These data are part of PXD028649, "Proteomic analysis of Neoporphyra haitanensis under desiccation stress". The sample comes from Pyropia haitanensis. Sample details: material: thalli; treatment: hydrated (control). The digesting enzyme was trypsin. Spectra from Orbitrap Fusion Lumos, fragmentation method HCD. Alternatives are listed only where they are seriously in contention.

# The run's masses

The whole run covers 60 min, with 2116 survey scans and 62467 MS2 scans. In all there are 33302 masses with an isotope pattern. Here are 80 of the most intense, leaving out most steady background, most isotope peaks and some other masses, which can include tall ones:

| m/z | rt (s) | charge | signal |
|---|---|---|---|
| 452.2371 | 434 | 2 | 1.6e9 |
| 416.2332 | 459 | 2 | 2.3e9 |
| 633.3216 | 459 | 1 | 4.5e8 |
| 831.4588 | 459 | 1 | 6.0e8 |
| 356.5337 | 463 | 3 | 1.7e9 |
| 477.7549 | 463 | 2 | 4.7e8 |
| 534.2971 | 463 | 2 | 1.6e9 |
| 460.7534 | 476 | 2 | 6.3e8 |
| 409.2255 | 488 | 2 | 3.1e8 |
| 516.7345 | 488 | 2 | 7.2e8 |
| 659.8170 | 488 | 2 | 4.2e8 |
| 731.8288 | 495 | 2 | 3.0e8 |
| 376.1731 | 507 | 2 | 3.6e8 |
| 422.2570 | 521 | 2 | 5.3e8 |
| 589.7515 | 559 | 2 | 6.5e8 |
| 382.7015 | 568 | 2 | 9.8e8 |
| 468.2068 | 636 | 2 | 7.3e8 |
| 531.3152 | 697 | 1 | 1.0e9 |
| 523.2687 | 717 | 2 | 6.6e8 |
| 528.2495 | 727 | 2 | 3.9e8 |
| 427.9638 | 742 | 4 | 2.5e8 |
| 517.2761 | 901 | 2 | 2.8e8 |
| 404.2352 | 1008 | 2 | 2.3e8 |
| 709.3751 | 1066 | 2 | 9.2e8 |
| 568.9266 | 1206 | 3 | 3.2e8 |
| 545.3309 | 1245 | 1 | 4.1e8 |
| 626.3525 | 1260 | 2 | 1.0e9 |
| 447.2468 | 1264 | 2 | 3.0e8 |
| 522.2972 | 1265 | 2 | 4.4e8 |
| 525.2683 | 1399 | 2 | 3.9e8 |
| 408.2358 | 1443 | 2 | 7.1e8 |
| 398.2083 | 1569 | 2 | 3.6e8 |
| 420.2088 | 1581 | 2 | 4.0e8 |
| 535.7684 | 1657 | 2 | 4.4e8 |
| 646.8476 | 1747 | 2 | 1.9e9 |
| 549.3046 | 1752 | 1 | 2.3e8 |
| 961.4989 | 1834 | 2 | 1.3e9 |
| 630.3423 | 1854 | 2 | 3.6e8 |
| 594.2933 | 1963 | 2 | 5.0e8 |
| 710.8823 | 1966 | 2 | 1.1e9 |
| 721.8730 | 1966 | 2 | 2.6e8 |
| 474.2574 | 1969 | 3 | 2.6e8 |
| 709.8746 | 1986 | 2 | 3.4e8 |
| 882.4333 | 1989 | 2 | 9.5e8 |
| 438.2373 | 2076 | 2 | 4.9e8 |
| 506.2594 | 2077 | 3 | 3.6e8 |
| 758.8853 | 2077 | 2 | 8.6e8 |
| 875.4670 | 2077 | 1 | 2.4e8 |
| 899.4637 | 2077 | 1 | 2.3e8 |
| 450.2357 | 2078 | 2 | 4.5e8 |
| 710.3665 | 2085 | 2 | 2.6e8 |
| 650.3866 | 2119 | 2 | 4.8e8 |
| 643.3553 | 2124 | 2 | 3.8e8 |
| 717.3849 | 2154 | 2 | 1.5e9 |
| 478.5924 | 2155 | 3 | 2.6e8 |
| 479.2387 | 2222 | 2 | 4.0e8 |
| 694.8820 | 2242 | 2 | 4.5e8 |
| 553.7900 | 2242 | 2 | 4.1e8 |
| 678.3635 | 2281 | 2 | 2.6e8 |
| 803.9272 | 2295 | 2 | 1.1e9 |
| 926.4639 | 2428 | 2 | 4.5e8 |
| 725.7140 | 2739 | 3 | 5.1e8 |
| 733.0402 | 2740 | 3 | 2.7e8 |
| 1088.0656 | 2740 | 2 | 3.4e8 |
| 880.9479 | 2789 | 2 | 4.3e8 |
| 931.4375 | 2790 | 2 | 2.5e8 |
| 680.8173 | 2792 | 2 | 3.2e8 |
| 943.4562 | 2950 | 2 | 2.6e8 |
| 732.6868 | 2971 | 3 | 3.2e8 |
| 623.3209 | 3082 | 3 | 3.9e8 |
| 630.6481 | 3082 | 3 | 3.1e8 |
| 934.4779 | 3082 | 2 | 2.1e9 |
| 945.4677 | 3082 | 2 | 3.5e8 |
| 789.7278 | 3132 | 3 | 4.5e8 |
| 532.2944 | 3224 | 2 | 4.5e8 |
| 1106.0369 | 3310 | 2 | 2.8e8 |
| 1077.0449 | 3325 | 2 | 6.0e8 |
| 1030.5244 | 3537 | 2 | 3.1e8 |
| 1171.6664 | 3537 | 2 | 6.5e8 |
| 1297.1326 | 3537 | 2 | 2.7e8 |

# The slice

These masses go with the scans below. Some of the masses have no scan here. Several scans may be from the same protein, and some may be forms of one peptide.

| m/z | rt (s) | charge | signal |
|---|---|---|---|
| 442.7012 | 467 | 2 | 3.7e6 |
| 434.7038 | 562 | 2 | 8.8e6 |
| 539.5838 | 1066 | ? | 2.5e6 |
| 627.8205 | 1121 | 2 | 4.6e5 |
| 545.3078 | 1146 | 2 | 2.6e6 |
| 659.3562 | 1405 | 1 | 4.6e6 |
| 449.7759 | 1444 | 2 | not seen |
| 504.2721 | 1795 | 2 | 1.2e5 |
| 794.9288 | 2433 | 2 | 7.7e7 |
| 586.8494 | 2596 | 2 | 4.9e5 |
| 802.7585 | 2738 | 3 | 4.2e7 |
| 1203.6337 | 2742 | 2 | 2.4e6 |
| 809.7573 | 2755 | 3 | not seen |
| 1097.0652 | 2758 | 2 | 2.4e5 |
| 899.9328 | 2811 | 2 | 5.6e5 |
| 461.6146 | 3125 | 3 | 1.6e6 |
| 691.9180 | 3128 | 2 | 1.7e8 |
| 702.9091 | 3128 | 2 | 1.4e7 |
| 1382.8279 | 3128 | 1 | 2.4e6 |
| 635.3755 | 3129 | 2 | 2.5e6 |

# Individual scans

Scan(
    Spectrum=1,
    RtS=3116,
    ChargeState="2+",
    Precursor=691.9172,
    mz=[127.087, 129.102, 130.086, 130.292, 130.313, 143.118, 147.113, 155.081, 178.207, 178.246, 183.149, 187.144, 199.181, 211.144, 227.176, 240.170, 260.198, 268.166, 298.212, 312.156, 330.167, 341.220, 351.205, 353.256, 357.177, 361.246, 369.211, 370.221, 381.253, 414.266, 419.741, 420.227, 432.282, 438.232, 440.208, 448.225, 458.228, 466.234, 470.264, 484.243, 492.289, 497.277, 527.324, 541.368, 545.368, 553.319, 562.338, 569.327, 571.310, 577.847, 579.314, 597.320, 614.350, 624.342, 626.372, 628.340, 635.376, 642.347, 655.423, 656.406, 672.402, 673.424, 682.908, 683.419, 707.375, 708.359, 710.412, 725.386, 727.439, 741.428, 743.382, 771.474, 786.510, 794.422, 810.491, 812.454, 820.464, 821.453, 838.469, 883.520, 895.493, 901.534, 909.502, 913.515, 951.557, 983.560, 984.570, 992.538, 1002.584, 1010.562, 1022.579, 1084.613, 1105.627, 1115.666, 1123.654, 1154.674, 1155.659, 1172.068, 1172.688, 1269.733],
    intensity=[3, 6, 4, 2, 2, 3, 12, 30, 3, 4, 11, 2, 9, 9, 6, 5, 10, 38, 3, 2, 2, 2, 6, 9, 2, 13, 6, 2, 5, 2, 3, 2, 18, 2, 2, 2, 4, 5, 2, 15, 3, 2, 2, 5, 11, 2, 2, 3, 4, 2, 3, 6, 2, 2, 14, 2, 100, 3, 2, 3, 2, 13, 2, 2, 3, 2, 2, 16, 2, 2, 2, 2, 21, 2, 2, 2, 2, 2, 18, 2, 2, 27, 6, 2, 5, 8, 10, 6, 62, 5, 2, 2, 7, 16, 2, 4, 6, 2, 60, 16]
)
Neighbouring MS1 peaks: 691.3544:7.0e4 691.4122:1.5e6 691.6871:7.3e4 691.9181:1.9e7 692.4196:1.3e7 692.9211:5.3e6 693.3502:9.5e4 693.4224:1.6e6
Proposed peptide: IPGLTDLQIATLK, high
Source protein: Photosystem II extrinsic protein U, chloroplastic (psbU, C0HJG3, Pyropia yezoensis)
Fragment matches: 127.087 = int(PG-CO) | 129.102 = y1-H2O | 130.086 = y1-NH3 | 147.113 = y1 | 155.081 = int(PG) | 183.149 = a2 | 211.144 = b2 | 240.170 = a3 | 260.198 = y2 | 268.166 = b3 | 312.156 = int(LTD-H2O) | 330.167 = int(LTD) | 353.256 = a4 | 357.177 = int(DLQ) | 361.246 = y3 | 369.211 = int(PGLT) | 381.253 = b4 | 414.266 = y4-H2O | 432.282 = y4 | 458.228 = int(TDLQ) | 470.264 = int(DLQI) | 484.243 = int(PGLTD) | 545.368 = y5 | 569.327 = a6 | 577.847 = y11-H2O^2+ | 579.314 = b6-H2O | 597.320 = b6 | 626.372 = y12-H2O^2+ | 635.376 = y12^2+ | 655.423 = y6-H2O | 656.406 = y6-NH3 | 673.424 = y6 | 682.908 = precursor-H2O^2+ | 710.412 = b7 | 786.510 = y7 | 820.464 = b8-H2O | 838.469 = b8 | 883.520 = y8-H2O | 901.534 = y8 | 951.557 = b9 | 984.570 = y9-H2O | 1002.584 = y9 | 1022.579 = b10 | 1105.627 = b11-H2O | 1115.666 = y10 | 1154.674 = y11-H2O | 1155.659 = y11-NH3 | 1172.688 = y11 | 1269.733 = y12
Another precursor seems to contribute: LIATPDVMPLIAK, 2+, precursor 691.41. Ions: 227.176 = b2 | 298.212 = b3 | 541.368 = y5 | 983.560 = y9 | 1084.613 = y10

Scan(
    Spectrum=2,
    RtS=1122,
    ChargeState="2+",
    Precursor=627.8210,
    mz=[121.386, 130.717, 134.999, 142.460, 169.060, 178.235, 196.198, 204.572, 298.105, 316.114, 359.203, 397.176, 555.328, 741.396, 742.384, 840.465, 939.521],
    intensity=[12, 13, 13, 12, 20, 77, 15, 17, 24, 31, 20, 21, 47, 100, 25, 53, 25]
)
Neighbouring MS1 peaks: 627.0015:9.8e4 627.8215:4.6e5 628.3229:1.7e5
Proposed peptide: EGEVVDAPVPSR, fairly high
Source protein: Uncharacterized protein (I4F81_000055, A0ACC3BHX3, Pyropia yezoensis)
Fragment matches: 169.060 = b2-H2O | 298.105 = b3-H2O | 316.114 = b3 | 359.203 = y3 | 397.176 = b4-H2O | 555.328 = y5 | 741.396 = y7 | 840.465 = y8 | 939.521 = y9

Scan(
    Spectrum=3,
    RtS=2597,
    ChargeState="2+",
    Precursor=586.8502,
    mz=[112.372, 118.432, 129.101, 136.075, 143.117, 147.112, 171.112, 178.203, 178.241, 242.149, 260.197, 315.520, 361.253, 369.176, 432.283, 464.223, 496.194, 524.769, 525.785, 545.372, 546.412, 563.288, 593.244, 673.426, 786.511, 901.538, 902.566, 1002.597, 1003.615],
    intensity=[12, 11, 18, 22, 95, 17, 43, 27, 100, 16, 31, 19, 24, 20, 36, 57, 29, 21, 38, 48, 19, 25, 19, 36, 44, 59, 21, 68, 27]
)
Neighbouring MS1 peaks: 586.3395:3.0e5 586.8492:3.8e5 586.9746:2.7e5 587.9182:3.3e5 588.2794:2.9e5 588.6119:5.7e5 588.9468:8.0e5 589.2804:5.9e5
Relative to scan 1, this peptide measures about 210.13 Da lighter. Recurring here: that scan's y1, y2, y4, y5, y6, y7 and y8.
Proposed peptide: GLTDLQIATLK, high
Source protein: Photosystem II extrinsic protein U, chloroplastic (psbU, C0HJG3, Pyropia yezoensis)
Fragment matches: 129.101 = y1-H2O | 143.117 = a2 | 147.112 = y1 | 171.112 = b2 | 242.149 = int(LQ) | 260.197 = y2 | 369.176 = b4-H2O | 432.283 = y4 | 545.372 = y5 | 673.426 = y6 | 786.511 = y7 | 901.538 = y8

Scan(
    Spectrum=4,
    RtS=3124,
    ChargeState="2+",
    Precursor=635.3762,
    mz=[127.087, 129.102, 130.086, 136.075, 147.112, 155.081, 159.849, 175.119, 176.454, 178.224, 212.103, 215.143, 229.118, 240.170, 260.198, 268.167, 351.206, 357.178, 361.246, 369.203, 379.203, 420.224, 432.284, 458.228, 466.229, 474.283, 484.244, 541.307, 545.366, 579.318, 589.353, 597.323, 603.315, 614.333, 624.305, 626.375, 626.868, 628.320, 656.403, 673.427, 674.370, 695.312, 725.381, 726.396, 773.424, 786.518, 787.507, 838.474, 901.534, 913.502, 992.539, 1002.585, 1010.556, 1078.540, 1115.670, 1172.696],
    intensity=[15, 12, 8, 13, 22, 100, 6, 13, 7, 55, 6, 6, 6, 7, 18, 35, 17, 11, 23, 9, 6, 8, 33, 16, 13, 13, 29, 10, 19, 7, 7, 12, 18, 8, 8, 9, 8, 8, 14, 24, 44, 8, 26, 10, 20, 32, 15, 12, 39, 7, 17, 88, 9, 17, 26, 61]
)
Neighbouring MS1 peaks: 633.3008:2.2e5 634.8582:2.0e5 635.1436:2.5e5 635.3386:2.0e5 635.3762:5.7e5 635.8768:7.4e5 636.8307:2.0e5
Compared with scan 3, this peptide measures about 97.05 Da heavier. The peaks in common include scan 3's y1, y2, y4, y5, y6, y7 and y8. Moved by the same mass: scan 3's b2 to 268.167 (b3 here).
Proposed peptide: PGLTDLQIATLK, high
Source protein: Photosystem II extrinsic protein U, chloroplastic (psbU, C0HJG3, Pyropia yezoensis)
Fragment matches: 127.087 = a2 | 129.102 = y1-H2O | 130.086 = y1-NH3 | 147.112 = y1 | 155.081 = b2 | 229.118 = int(DL) | 240.170 = a3 | 260.198 = y2 | 268.167 = b3 | 351.206 = b4-H2O | 357.178 = int(DLQ) | 361.246 = y3 | 432.284 = y4 | 458.228 = int(TDLQ) | 466.229 = b5-H2O | 484.244 = b5 | 545.366 = y5 | 579.318 = b6-H2O | 597.323 = b6 | 626.375 = precursor-H2O^2+ | 626.868 = precursor-NH3^2+ | 656.403 = y6-NH3 | 673.427 = y6 | 725.381 = b7 | 786.518 = y7 | 838.474 = b8 | 901.534 = y8 | 992.539 = b10-H2O | 1002.585 = y9 | 1010.556 = b10 | 1115.670 = y10 | 1172.696 = y11

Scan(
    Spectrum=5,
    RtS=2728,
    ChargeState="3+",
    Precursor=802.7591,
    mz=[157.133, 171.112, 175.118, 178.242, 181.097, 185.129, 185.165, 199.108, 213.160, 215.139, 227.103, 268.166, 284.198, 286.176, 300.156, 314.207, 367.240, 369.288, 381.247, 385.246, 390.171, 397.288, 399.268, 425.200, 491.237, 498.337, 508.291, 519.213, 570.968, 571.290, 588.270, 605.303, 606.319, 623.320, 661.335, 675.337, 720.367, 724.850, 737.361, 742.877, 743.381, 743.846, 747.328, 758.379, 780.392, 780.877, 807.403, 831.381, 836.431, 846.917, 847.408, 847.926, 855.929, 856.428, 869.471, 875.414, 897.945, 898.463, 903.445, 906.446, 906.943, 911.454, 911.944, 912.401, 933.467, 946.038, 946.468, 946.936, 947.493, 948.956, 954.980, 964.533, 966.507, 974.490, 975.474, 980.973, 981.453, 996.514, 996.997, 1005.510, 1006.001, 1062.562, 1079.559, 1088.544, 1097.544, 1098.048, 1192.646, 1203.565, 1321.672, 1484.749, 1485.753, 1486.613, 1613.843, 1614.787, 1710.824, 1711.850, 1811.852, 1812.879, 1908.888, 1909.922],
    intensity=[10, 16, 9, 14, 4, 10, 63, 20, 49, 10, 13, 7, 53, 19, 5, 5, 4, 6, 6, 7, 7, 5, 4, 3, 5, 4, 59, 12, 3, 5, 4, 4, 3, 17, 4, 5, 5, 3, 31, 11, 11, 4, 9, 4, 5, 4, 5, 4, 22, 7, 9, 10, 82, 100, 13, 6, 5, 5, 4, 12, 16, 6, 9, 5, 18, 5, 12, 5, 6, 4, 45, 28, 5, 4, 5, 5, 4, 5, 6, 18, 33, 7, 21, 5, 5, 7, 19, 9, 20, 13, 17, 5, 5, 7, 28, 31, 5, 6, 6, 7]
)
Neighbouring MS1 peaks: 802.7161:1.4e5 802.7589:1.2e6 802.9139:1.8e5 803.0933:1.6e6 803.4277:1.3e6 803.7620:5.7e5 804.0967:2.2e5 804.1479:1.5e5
Proposed peptide: LVALTPTPEYELDKVNN(+0.98)GLYR, high
Source protein: Photosystem II extrinsic protein U, chloroplastic (psbU, C0HJG3, Pyropia yezoensis)
Fragment matches: 157.133 = int(AL-CO) | 171.112 = int(VA) | 175.118 = y1 | 181.097 = int(TP-H2O) | 185.129 = int(AL) | 185.165 = a2 | 199.108 = int(TP) | 213.160 = b2 | 215.139 = int(LT) | 227.103 = int(PE) | 268.166 = int(ALT-H2O) | 284.198 = b3 | 286.176 = int(ALT) | 300.156 = int(TPT) | 369.288 = a4 | 385.246 = int(VALT) | 390.171 = int(PEY) | 397.288 = b4 | 498.337 = b5 | 508.291 = y4 | 519.213 = int(PEYE) | 588.270 = int(PTPEY) | 623.320 = y5 | 661.335 = y11^2+ | 737.361 = y6 | 742.877 = y12^2+ | 743.381 = y12^2+ M+1 | 747.328 = int(PEYELD) | 807.403 = y13^2+ | 836.431 = y7 | 846.917 = y14-H2O^2+ | 847.408 = y14-NH3^2+ | 855.929 = y14^2+ | 856.428 = y14^2+ M+1 | 897.945 = y15-NH3^2+ | 906.446 = y15^2+ | 906.943 = y15^2+ M+1 | 946.468 = y16-NH3^2+ | 947.493 = y8-NH3 | 954.980 = y16^2+ | 964.533 = y8 | 996.514 = y17-H2O^2+ | 996.997 = y17-NH3^2+ | 1005.510 = y17^2+ | 1079.559 = y9 | 1088.544 = y19-H2O^2+ | 1097.544 = y19^2+ | 1098.048 = y19^2+ M+1 | 1192.646 = y10 | 1321.672 = y11 | 1484.749 = y12 | 1485.753 = y12 M+1 | 1710.824 = y14 | 1811.852 = y15

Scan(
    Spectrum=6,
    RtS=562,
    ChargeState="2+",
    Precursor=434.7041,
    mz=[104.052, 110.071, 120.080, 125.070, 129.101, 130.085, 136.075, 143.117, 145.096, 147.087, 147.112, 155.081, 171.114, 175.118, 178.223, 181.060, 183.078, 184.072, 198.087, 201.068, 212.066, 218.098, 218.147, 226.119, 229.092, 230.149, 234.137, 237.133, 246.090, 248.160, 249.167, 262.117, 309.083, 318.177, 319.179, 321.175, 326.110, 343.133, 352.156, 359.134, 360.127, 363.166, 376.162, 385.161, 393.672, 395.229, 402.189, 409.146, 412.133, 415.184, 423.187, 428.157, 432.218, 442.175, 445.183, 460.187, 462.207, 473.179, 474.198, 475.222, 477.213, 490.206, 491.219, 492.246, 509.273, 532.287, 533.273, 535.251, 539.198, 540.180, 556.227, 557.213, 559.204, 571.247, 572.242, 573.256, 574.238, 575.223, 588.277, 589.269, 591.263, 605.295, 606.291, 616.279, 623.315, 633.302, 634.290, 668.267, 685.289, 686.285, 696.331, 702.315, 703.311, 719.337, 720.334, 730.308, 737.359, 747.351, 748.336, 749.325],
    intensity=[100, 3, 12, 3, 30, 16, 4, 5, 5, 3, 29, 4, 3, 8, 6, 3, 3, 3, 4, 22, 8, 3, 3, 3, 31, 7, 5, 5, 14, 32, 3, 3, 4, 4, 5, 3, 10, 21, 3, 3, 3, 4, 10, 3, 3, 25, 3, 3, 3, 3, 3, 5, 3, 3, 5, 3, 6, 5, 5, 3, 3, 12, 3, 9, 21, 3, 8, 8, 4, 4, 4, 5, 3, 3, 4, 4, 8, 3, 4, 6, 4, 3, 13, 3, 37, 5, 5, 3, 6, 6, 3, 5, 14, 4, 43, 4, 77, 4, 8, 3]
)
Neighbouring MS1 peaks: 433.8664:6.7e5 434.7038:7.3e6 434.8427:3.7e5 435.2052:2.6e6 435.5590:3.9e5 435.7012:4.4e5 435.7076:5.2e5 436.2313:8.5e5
Proposed peptide: MNNNFTK, high
Source protein: Photosystem I reaction center subunit IX (psaJ, Q1XDU3, Pyropia yezoensis)
Fragment matches: 104.052 = M immonium | 120.080 = F immonium | 129.101 = y1-H2O | 130.085 = y1-NH3 | 147.112 = y1 | 218.098 = a2 | 229.092 = int(NN) | 230.149 = y2-H2O | 246.090 = b2 | 248.160 = y2 | 262.117 = int(NF) | 343.133 = int(NNN) | 363.166 = int(NFT) | 376.162 = int(NNF) | 395.229 = y3 | 490.206 = int(NNNF) | 492.246 = y4-NH3 | 509.273 = y4 | 605.295 = y5-H2O | 606.291 = y5-NH3 | 623.315 = y5 | 719.337 = y6-H2O | 720.334 = y6-NH3 | 737.359 = y6

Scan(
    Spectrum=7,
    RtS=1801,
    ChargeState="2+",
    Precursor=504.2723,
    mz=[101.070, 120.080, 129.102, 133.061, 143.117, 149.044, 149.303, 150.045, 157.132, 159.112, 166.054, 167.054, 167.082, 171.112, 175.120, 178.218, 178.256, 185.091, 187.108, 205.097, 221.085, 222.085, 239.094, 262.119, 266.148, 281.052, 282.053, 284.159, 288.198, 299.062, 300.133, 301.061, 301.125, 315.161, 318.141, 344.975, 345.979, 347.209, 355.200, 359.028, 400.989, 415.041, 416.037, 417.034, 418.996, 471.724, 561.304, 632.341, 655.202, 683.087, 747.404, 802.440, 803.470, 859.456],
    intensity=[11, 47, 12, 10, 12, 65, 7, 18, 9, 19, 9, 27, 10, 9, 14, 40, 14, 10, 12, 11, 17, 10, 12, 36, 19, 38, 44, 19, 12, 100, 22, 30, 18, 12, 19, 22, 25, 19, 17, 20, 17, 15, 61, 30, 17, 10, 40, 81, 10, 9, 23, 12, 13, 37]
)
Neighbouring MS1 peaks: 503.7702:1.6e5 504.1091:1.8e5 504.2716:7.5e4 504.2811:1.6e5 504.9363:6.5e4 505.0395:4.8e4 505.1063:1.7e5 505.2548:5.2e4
Proposed peptide: FGGLAGELSR as its M+1 isotope, high
Source protein: Uncharacterized protein (I4F81_000055, A0ACC3BHX3, Pyropia yezoensis)
Fragment matches: 120.080 = F immonium | 175.120 = y1 | 205.097 = b2 | 262.119 = b3 | 561.304 = y5 | 632.341 = y6 | 802.440 = y8 | 859.456 = y9

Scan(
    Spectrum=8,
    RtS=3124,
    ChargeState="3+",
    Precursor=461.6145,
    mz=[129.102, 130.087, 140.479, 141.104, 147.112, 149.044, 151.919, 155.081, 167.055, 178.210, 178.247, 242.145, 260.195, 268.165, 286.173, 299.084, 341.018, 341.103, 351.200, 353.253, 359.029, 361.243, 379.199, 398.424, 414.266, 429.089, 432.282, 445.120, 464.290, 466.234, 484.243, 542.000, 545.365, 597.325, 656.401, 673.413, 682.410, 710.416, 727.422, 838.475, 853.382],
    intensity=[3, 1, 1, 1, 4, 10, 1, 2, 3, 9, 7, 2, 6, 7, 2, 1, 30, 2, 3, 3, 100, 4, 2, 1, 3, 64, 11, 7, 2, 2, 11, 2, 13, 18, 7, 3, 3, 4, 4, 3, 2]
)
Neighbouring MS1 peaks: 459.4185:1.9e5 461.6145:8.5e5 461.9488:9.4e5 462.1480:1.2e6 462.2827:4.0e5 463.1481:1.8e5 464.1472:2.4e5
The same neutral mass as scan 1, in a different charge state and at about the same time. Recurring here: scan 1's b7, b8, y1, y2, y3, y4, y5 and y6.
Proposed peptide: IPGLTDLQIATLK, high
Source protein: Photosystem II extrinsic protein U, chloroplastic (psbU, C0HJG3, Pyropia yezoensis)
Fragment matches: 129.102 = y1-H2O | 130.087 = y1-NH3 | 147.112 = y1 | 260.195 = y2 | 268.165 = b3 | 361.243 = y3 | 414.266 = y4-H2O | 432.282 = y4 | 464.290 = b5-H2O | 484.243 = int(PGLTD) | 545.365 = y5 | 597.325 = b6 | 656.401 = y6-NH3 | 673.413 = y6 | 682.410 = a7 | 710.416 = b7 | 838.475 = b8

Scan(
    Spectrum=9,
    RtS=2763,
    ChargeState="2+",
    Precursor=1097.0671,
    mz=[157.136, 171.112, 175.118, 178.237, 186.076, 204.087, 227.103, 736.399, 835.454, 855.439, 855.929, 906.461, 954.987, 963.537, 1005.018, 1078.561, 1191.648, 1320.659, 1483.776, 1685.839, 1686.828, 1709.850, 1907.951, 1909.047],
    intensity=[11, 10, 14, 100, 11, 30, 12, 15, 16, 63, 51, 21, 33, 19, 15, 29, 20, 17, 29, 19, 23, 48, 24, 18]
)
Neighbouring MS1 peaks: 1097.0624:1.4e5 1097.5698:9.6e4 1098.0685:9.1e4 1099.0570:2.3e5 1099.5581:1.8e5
Proposed peptide: ALTPTPEYELDKVNNGLYR, high
Source protein: Photosystem II extrinsic protein U, chloroplastic (psbU, C0HJG3, Pyropia yezoensis)
Fragment matches: 157.136 = a2 | 171.112 = int(GL) | 175.118 = y1 | 227.103 = int(PE) | 835.454 = y7 | 855.439 = y14^2+ | 963.537 = y8 | 1005.018 = y17^2+ | 1078.561 = y9 | 1191.648 = y10 | 1483.776 = y12 | 1685.839 = b15 | 1709.850 = y14 | 1907.951 = y16

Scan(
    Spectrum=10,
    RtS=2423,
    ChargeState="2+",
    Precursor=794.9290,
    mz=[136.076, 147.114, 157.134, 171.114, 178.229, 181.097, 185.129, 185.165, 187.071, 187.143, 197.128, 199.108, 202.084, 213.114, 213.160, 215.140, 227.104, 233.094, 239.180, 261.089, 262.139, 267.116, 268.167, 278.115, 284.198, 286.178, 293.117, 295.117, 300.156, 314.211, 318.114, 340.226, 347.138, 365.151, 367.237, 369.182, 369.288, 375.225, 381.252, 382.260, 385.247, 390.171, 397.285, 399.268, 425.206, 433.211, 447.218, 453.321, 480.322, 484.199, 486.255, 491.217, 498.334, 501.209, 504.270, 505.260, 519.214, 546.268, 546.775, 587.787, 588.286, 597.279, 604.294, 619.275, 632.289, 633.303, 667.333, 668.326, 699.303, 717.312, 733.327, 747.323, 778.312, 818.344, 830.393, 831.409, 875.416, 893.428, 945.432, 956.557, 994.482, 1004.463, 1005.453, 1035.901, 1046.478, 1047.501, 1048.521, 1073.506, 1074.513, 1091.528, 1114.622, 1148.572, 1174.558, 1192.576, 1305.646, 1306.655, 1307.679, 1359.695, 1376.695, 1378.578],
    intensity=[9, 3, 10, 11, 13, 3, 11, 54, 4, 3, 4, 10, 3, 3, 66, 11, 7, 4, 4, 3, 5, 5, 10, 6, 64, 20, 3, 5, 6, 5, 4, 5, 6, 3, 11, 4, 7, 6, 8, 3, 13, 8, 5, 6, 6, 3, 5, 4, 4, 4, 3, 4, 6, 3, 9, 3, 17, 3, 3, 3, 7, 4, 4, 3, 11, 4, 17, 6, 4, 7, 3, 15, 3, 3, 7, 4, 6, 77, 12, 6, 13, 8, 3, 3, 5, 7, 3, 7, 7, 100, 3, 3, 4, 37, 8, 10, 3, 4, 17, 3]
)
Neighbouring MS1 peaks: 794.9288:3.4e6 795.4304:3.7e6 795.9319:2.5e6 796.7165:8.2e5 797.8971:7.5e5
Relative to scan 5, the neutral mass is about 817.41 Da lighter. Recurring here: scan 5's b2, b3, b4 and b5. Shifted by that mass: that scan's y9 to 262.139 (y2 here), y10 to 375.225 (y3 here), y11 to 504.270 (y4 here), y12 to 667.333 (y5 here), y14 to 893.428 (y7 here).
Proposed peptide: LVALTPTPEYELDK, high
Source protein: Photosystem II extrinsic protein U, chloroplastic (psbU, C0HJG3, Pyropia yezoensis)
Fragment matches: 136.076 = Y immonium | 147.114 = y1 | 157.134 = int(AL-CO) | 171.114 = int(VA) | 181.097 = int(TP-H2O) | 185.129 = int(AL) | 185.165 = a2 | 187.143 = int(LT-CO) | 197.128 = int(LT-H2O) | 199.108 = int(TP) | 213.160 = b2 | 215.140 = int(LT) | 227.104 = int(PE) | 262.139 = y2 | 268.167 = int(ALT-H2O) | 284.198 = b3 | 286.178 = int(ALT) | 293.117 = int(EY) | 300.156 = int(TPT) | 369.288 = a4 | 375.225 = y3 | 385.247 = int(VALT) | 397.285 = b4 | 425.206 = int(PTPE) | 447.218 = y7^2+ | 480.322 = b5-H2O | 486.255 = y4-H2O | 491.217 = int(TPEY) | 498.334 = b5 | 504.270 = y4 | 519.214 = int(PEYE) | 546.268 = y9^2+ | 546.775 = y9^2+ M+1 | 587.787 = y10-H2O^2+ | 588.286 = y10-NH3^2+ | 667.333 = y5 | 717.312 = int(PTPEYE) | 747.323 = int(PEYELD) | 875.416 = y7-H2O | 893.428 = y7 | 994.482 = y8 | 1074.513 = y9-NH3 | 1091.528 = y9 | 1174.558 = y10-H2O | 1192.576 = y10 | 1376.695 = y12

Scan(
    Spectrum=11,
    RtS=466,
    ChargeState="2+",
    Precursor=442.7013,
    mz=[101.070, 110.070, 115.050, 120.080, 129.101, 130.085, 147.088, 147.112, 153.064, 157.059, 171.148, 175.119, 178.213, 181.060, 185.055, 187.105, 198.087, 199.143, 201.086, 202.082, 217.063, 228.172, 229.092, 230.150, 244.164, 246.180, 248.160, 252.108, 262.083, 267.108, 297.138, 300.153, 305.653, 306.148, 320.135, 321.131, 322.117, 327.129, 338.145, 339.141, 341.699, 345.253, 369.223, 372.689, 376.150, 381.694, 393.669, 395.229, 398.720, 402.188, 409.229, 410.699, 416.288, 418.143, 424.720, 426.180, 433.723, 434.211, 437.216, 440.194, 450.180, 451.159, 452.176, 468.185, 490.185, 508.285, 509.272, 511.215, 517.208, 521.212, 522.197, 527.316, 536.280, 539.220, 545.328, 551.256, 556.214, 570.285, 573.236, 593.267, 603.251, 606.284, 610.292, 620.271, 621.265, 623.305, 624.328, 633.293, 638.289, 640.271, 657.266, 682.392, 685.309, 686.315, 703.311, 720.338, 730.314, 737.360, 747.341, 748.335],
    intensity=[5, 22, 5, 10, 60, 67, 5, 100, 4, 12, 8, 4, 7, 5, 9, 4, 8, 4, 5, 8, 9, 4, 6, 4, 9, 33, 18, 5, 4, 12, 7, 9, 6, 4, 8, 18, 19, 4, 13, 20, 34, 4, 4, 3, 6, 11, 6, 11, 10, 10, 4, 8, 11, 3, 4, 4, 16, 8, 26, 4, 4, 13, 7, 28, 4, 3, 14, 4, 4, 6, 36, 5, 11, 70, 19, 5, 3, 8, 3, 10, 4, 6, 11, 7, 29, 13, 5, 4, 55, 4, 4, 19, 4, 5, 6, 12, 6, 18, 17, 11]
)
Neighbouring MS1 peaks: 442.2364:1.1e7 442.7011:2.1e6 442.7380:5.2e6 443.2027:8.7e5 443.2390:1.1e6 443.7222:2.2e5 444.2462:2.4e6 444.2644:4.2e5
Compared with scan 6, the neutral mass is about 15.99 Da heavier. Shared peaks include scan 6's y1, y2, y3, y4, y5 and y6. Shifted by that mass: scan 6's b2 to 262.083.
Proposed peptide: M(+15.99)NNNFTK, high
Source protein: Photosystem I reaction center subunit IX (psaJ, Q1XDU3, Pyropia yezoensis)
Fragment matches: 120.080 = F immonium | 129.101 = y1-H2O | 130.085 = y1-NH3 | 147.112 = y1 | 198.087 = b2-CH4SO | 230.150 = y2-H2O | 248.160 = y2 | 262.083 = b2 | 395.229 = y3 | 410.699 = precursor-CH4SO^2+ | 509.272 = y4 | 573.236 = b5-CH4SO | 606.284 = y5-NH3 | 623.305 = y5 | 720.338 = y6-NH3 | 737.360 = y6

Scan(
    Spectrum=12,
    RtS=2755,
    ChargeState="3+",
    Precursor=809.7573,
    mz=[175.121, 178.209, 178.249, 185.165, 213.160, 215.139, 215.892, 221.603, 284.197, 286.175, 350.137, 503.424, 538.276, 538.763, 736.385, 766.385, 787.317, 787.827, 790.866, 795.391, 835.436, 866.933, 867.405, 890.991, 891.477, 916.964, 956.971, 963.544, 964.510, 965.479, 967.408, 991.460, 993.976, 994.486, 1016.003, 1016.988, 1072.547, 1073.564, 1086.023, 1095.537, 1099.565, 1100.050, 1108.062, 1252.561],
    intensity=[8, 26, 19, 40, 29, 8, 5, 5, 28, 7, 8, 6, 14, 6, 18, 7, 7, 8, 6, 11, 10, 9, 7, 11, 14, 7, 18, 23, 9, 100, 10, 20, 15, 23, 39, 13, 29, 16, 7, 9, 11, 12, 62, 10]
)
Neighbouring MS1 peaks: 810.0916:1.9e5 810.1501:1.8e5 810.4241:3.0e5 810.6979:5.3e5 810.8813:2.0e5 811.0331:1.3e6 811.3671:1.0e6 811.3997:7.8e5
Proposed peptide: LVALTPTPEYELDKVNNGLYR and a sodium ion in place of a proton (+21.982 Da), position not fixed by the fragments, low
Source protein: Photosystem II extrinsic protein U, chloroplastic (psbU, C0HJG3, Pyropia yezoensis), if the peptide is right
Fragment matches: 175.121 = y1 | 185.165 = a2 | 213.160 = b2 | 215.139 = int(LT) | 284.197 = b3 | 350.137 = int(TPE(+21.98)) | 736.385 = y6 | 835.436 = y7 | 916.964 = y15^2+ | 956.971 = y16-NH3^2+ | 963.544 = y8 | 965.479 = y16^2+ | 1016.003 = y17^2+ | 1072.547 = y18^2+ | 1099.565 = y19-NH3^2+ | 1108.062 = y19^2+

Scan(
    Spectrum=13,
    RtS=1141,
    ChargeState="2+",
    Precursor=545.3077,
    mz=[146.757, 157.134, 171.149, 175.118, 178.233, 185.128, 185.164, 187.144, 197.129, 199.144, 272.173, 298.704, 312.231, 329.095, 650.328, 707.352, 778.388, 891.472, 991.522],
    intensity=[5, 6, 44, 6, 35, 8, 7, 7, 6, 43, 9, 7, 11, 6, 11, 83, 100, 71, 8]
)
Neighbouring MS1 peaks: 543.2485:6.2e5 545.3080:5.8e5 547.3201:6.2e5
Proposed peptide: VVIAGGSAYPR, high
Source protein: Uncharacterized protein (I4F81_002660, A0ACC3BQ44, Pyropia yezoensis)
Fragment matches: 157.134 = int(IA-CO) | 171.149 = a2 | 175.118 = y1 | 185.128 = int(IA) | 199.144 = b2 | 272.173 = y2 | 312.231 = b3 | 650.328 = y6 | 707.352 = y7 | 778.388 = y8 | 891.472 = y9

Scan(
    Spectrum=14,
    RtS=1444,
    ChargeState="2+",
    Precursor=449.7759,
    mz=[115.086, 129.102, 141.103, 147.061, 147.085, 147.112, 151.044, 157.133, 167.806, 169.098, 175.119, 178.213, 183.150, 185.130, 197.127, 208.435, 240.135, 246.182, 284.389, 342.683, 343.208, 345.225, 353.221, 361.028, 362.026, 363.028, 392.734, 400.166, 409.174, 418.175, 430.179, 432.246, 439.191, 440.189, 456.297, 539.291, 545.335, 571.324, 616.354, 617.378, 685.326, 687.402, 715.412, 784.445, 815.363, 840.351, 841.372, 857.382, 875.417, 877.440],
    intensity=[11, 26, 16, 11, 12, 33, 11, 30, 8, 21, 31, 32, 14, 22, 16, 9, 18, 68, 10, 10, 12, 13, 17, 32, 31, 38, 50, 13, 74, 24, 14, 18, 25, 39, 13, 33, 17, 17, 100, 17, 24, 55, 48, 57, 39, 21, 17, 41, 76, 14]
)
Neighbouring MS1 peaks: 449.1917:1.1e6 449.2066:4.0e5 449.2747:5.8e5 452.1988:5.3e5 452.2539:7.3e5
Proposed peptide: IPAAIADVK as its M+1 isotope, high
Source protein: Uncharacterized protein (I4F81_004050, A0ACC3BTU6, Pyropia yezoensis)
Fragment matches: 129.102 = y1-H2O | 147.112 = y1 | 183.150 = a2 | 240.135 = int(PAA) | 246.182 = y2 | 353.221 = b4 | 392.734 = y8^2+ | 432.246 = y4 | 545.335 = y5 | 616.354 = y6 | 687.402 = y7 | 784.445 = y8

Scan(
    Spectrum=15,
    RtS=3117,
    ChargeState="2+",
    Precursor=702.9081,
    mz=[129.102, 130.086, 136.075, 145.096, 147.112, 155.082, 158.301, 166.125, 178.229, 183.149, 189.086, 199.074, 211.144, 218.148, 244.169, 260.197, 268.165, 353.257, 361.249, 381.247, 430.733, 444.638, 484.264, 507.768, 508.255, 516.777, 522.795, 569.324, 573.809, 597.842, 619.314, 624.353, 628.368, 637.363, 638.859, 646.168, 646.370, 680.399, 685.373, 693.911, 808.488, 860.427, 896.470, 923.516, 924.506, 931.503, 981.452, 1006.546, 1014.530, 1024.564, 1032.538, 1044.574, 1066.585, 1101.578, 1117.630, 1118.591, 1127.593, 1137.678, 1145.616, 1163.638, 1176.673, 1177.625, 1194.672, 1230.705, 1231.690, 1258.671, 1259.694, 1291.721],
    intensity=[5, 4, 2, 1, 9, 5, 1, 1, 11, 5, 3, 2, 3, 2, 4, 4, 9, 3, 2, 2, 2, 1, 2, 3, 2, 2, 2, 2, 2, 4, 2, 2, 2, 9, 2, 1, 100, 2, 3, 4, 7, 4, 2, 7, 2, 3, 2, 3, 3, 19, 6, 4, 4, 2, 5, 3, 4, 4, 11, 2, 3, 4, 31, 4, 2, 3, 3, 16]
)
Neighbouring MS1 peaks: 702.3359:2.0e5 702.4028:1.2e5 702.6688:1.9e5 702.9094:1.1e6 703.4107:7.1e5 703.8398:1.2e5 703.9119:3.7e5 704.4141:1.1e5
Compared with scan 8, this peptide measures about 21.98 Da heavier. Shared peaks include that scan's b3, y1, y2 and y3. Shifted by that mass: that scan's b6 to 619.314.
Proposed peptide: IPGLTDLQIATLK and a sodium ion in place of a proton (+21.982 Da), position not fixed by the fragments, fairly high
Source protein: Photosystem II extrinsic protein U, chloroplastic (psbU, C0HJG3, Pyropia yezoensis)
Fragment matches: 129.102 = y1-H2O | 130.086 = y1-NH3 | 147.112 = y1 | 155.082 = int(PG) | 183.149 = a2 | 211.144 = b2 | 260.197 = y2 | 268.165 = b3 | 353.257 = a4 | 361.249 = y3 | 381.247 = b4 | 569.324 = y10^2+ | 597.842 = y11^2+ | 619.314 = b6 | 637.363 = y12-H2O^2+ | 646.370 = y12^2+ | 693.911 = precursor-H2O^2+ | 923.516 = y8 | 1006.546 = y9-H2O | 1024.564 = y9 | 1044.574 = b10 | 1127.593 = b11-H2O | 1145.616 = b11 | 1176.673 = y11-H2O | 1194.672 = y11 | 1291.721 = y12

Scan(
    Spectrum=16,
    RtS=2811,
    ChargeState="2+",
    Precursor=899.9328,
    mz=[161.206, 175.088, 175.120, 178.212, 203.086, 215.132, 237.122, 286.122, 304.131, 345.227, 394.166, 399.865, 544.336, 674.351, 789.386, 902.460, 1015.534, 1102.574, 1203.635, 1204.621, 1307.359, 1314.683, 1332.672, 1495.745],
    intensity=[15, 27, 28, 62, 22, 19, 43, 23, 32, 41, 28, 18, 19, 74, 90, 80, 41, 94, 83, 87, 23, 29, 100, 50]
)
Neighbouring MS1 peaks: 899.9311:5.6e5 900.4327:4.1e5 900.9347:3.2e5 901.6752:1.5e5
Proposed peptide: AMTYETSLLDAEEGIR, high
Source protein: Uncharacterized protein (I4F81_004050, A0ACC3BTU6, Pyropia yezoensis)
Fragment matches: 175.088 = a2 | 175.120 = y1 | 203.086 = b2 | 286.122 = b3-H2O | 304.131 = b3 | 345.227 = y3 | 394.166 = int(TYE) | 674.351 = y6 | 789.386 = y7 | 902.460 = y8 | 1015.534 = y9 | 1102.574 = y10 | 1203.635 = y11 | 1314.683 = y12-H2O | 1332.672 = y12 | 1495.745 = y13

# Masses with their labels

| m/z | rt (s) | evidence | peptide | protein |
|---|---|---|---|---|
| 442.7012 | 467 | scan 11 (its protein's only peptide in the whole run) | M(+15.99)NNNFTK | psaJ (rests on one peptide) |
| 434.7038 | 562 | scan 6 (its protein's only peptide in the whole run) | MNNNFTK | psaJ (rests on one peptide) |
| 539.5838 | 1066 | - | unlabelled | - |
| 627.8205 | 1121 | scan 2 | EGEVVDAPVPSR | Uncharacterized protein (A0ACC3BHX3) |
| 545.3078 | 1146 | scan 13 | VVIAGGSAYPR | Uncharacterized protein (A0ACC3BQ44) |
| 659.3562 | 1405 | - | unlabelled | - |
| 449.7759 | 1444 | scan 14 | IPAAIADVK as its M+1 isotope | Uncharacterized protein (A0ACC3BTU6) |
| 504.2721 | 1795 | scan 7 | FGGLAGELSR as its M+1 isotope | Uncharacterized protein (A0ACC3BHX3) |
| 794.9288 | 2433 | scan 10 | LVALTPTPEYELDK | psbU |
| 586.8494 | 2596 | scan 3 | GLTDLQIATLK | psbU |
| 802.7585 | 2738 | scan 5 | LVALTPTPEYELDKVNN(+0.98)GLYR | psbU |
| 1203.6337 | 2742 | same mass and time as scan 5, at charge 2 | LVALTPTPEYELDKVNN(+0.98)GLYR | psbU |
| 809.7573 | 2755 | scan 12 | LVALTPTPEYELDKVNNGLYR with a sodium ion in place of a proton (+21.982 Da) (unlocalised) (only a guess) | psbU, if the peptide is right |
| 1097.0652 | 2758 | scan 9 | ALTPTPEYELDKVNNGLYR | psbU |
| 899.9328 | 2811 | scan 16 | AMTYETSLLDAEEGIR | Uncharacterized protein (A0ACC3BTU6) |
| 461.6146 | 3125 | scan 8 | IPGLTDLQIATLK | psbU |
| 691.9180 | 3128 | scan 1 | IPGLTDLQIATLK | psbU |
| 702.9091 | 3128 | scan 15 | IPGLTDLQIATLK + a sodium ion in place of a proton (+21.982 Da) (site open) | psbU |
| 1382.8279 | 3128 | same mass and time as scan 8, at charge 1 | IPGLTDLQIATLK | psbU |
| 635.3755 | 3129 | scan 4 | PGLTDLQIATLK | psbU |

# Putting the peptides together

- Scans 1, 3, 4, 5, 8, 9, 10 and 15: 6 peptides of Photosystem II extrinsic protein U, chloroplastic (psbU, C0HJG3, Pyropia yezoensis). These scans cover residues 114-126 and 132-152 of its 152 residues. Scan 12 may belong here too.
- Scans 2 and 7: 2 peptides of Uncharacterized protein (I4F81_000055, A0ACC3BHX3, Pyropia yezoensis). These scans cover residues 186-195 and 338-349 of its 612 residues.
- Scans 14 and 16: 2 peptides of Uncharacterized protein (I4F81_004050, A0ACC3BTU6, Pyropia yezoensis). These scans cover residues 152-160 and 188-203 of its 580 residues.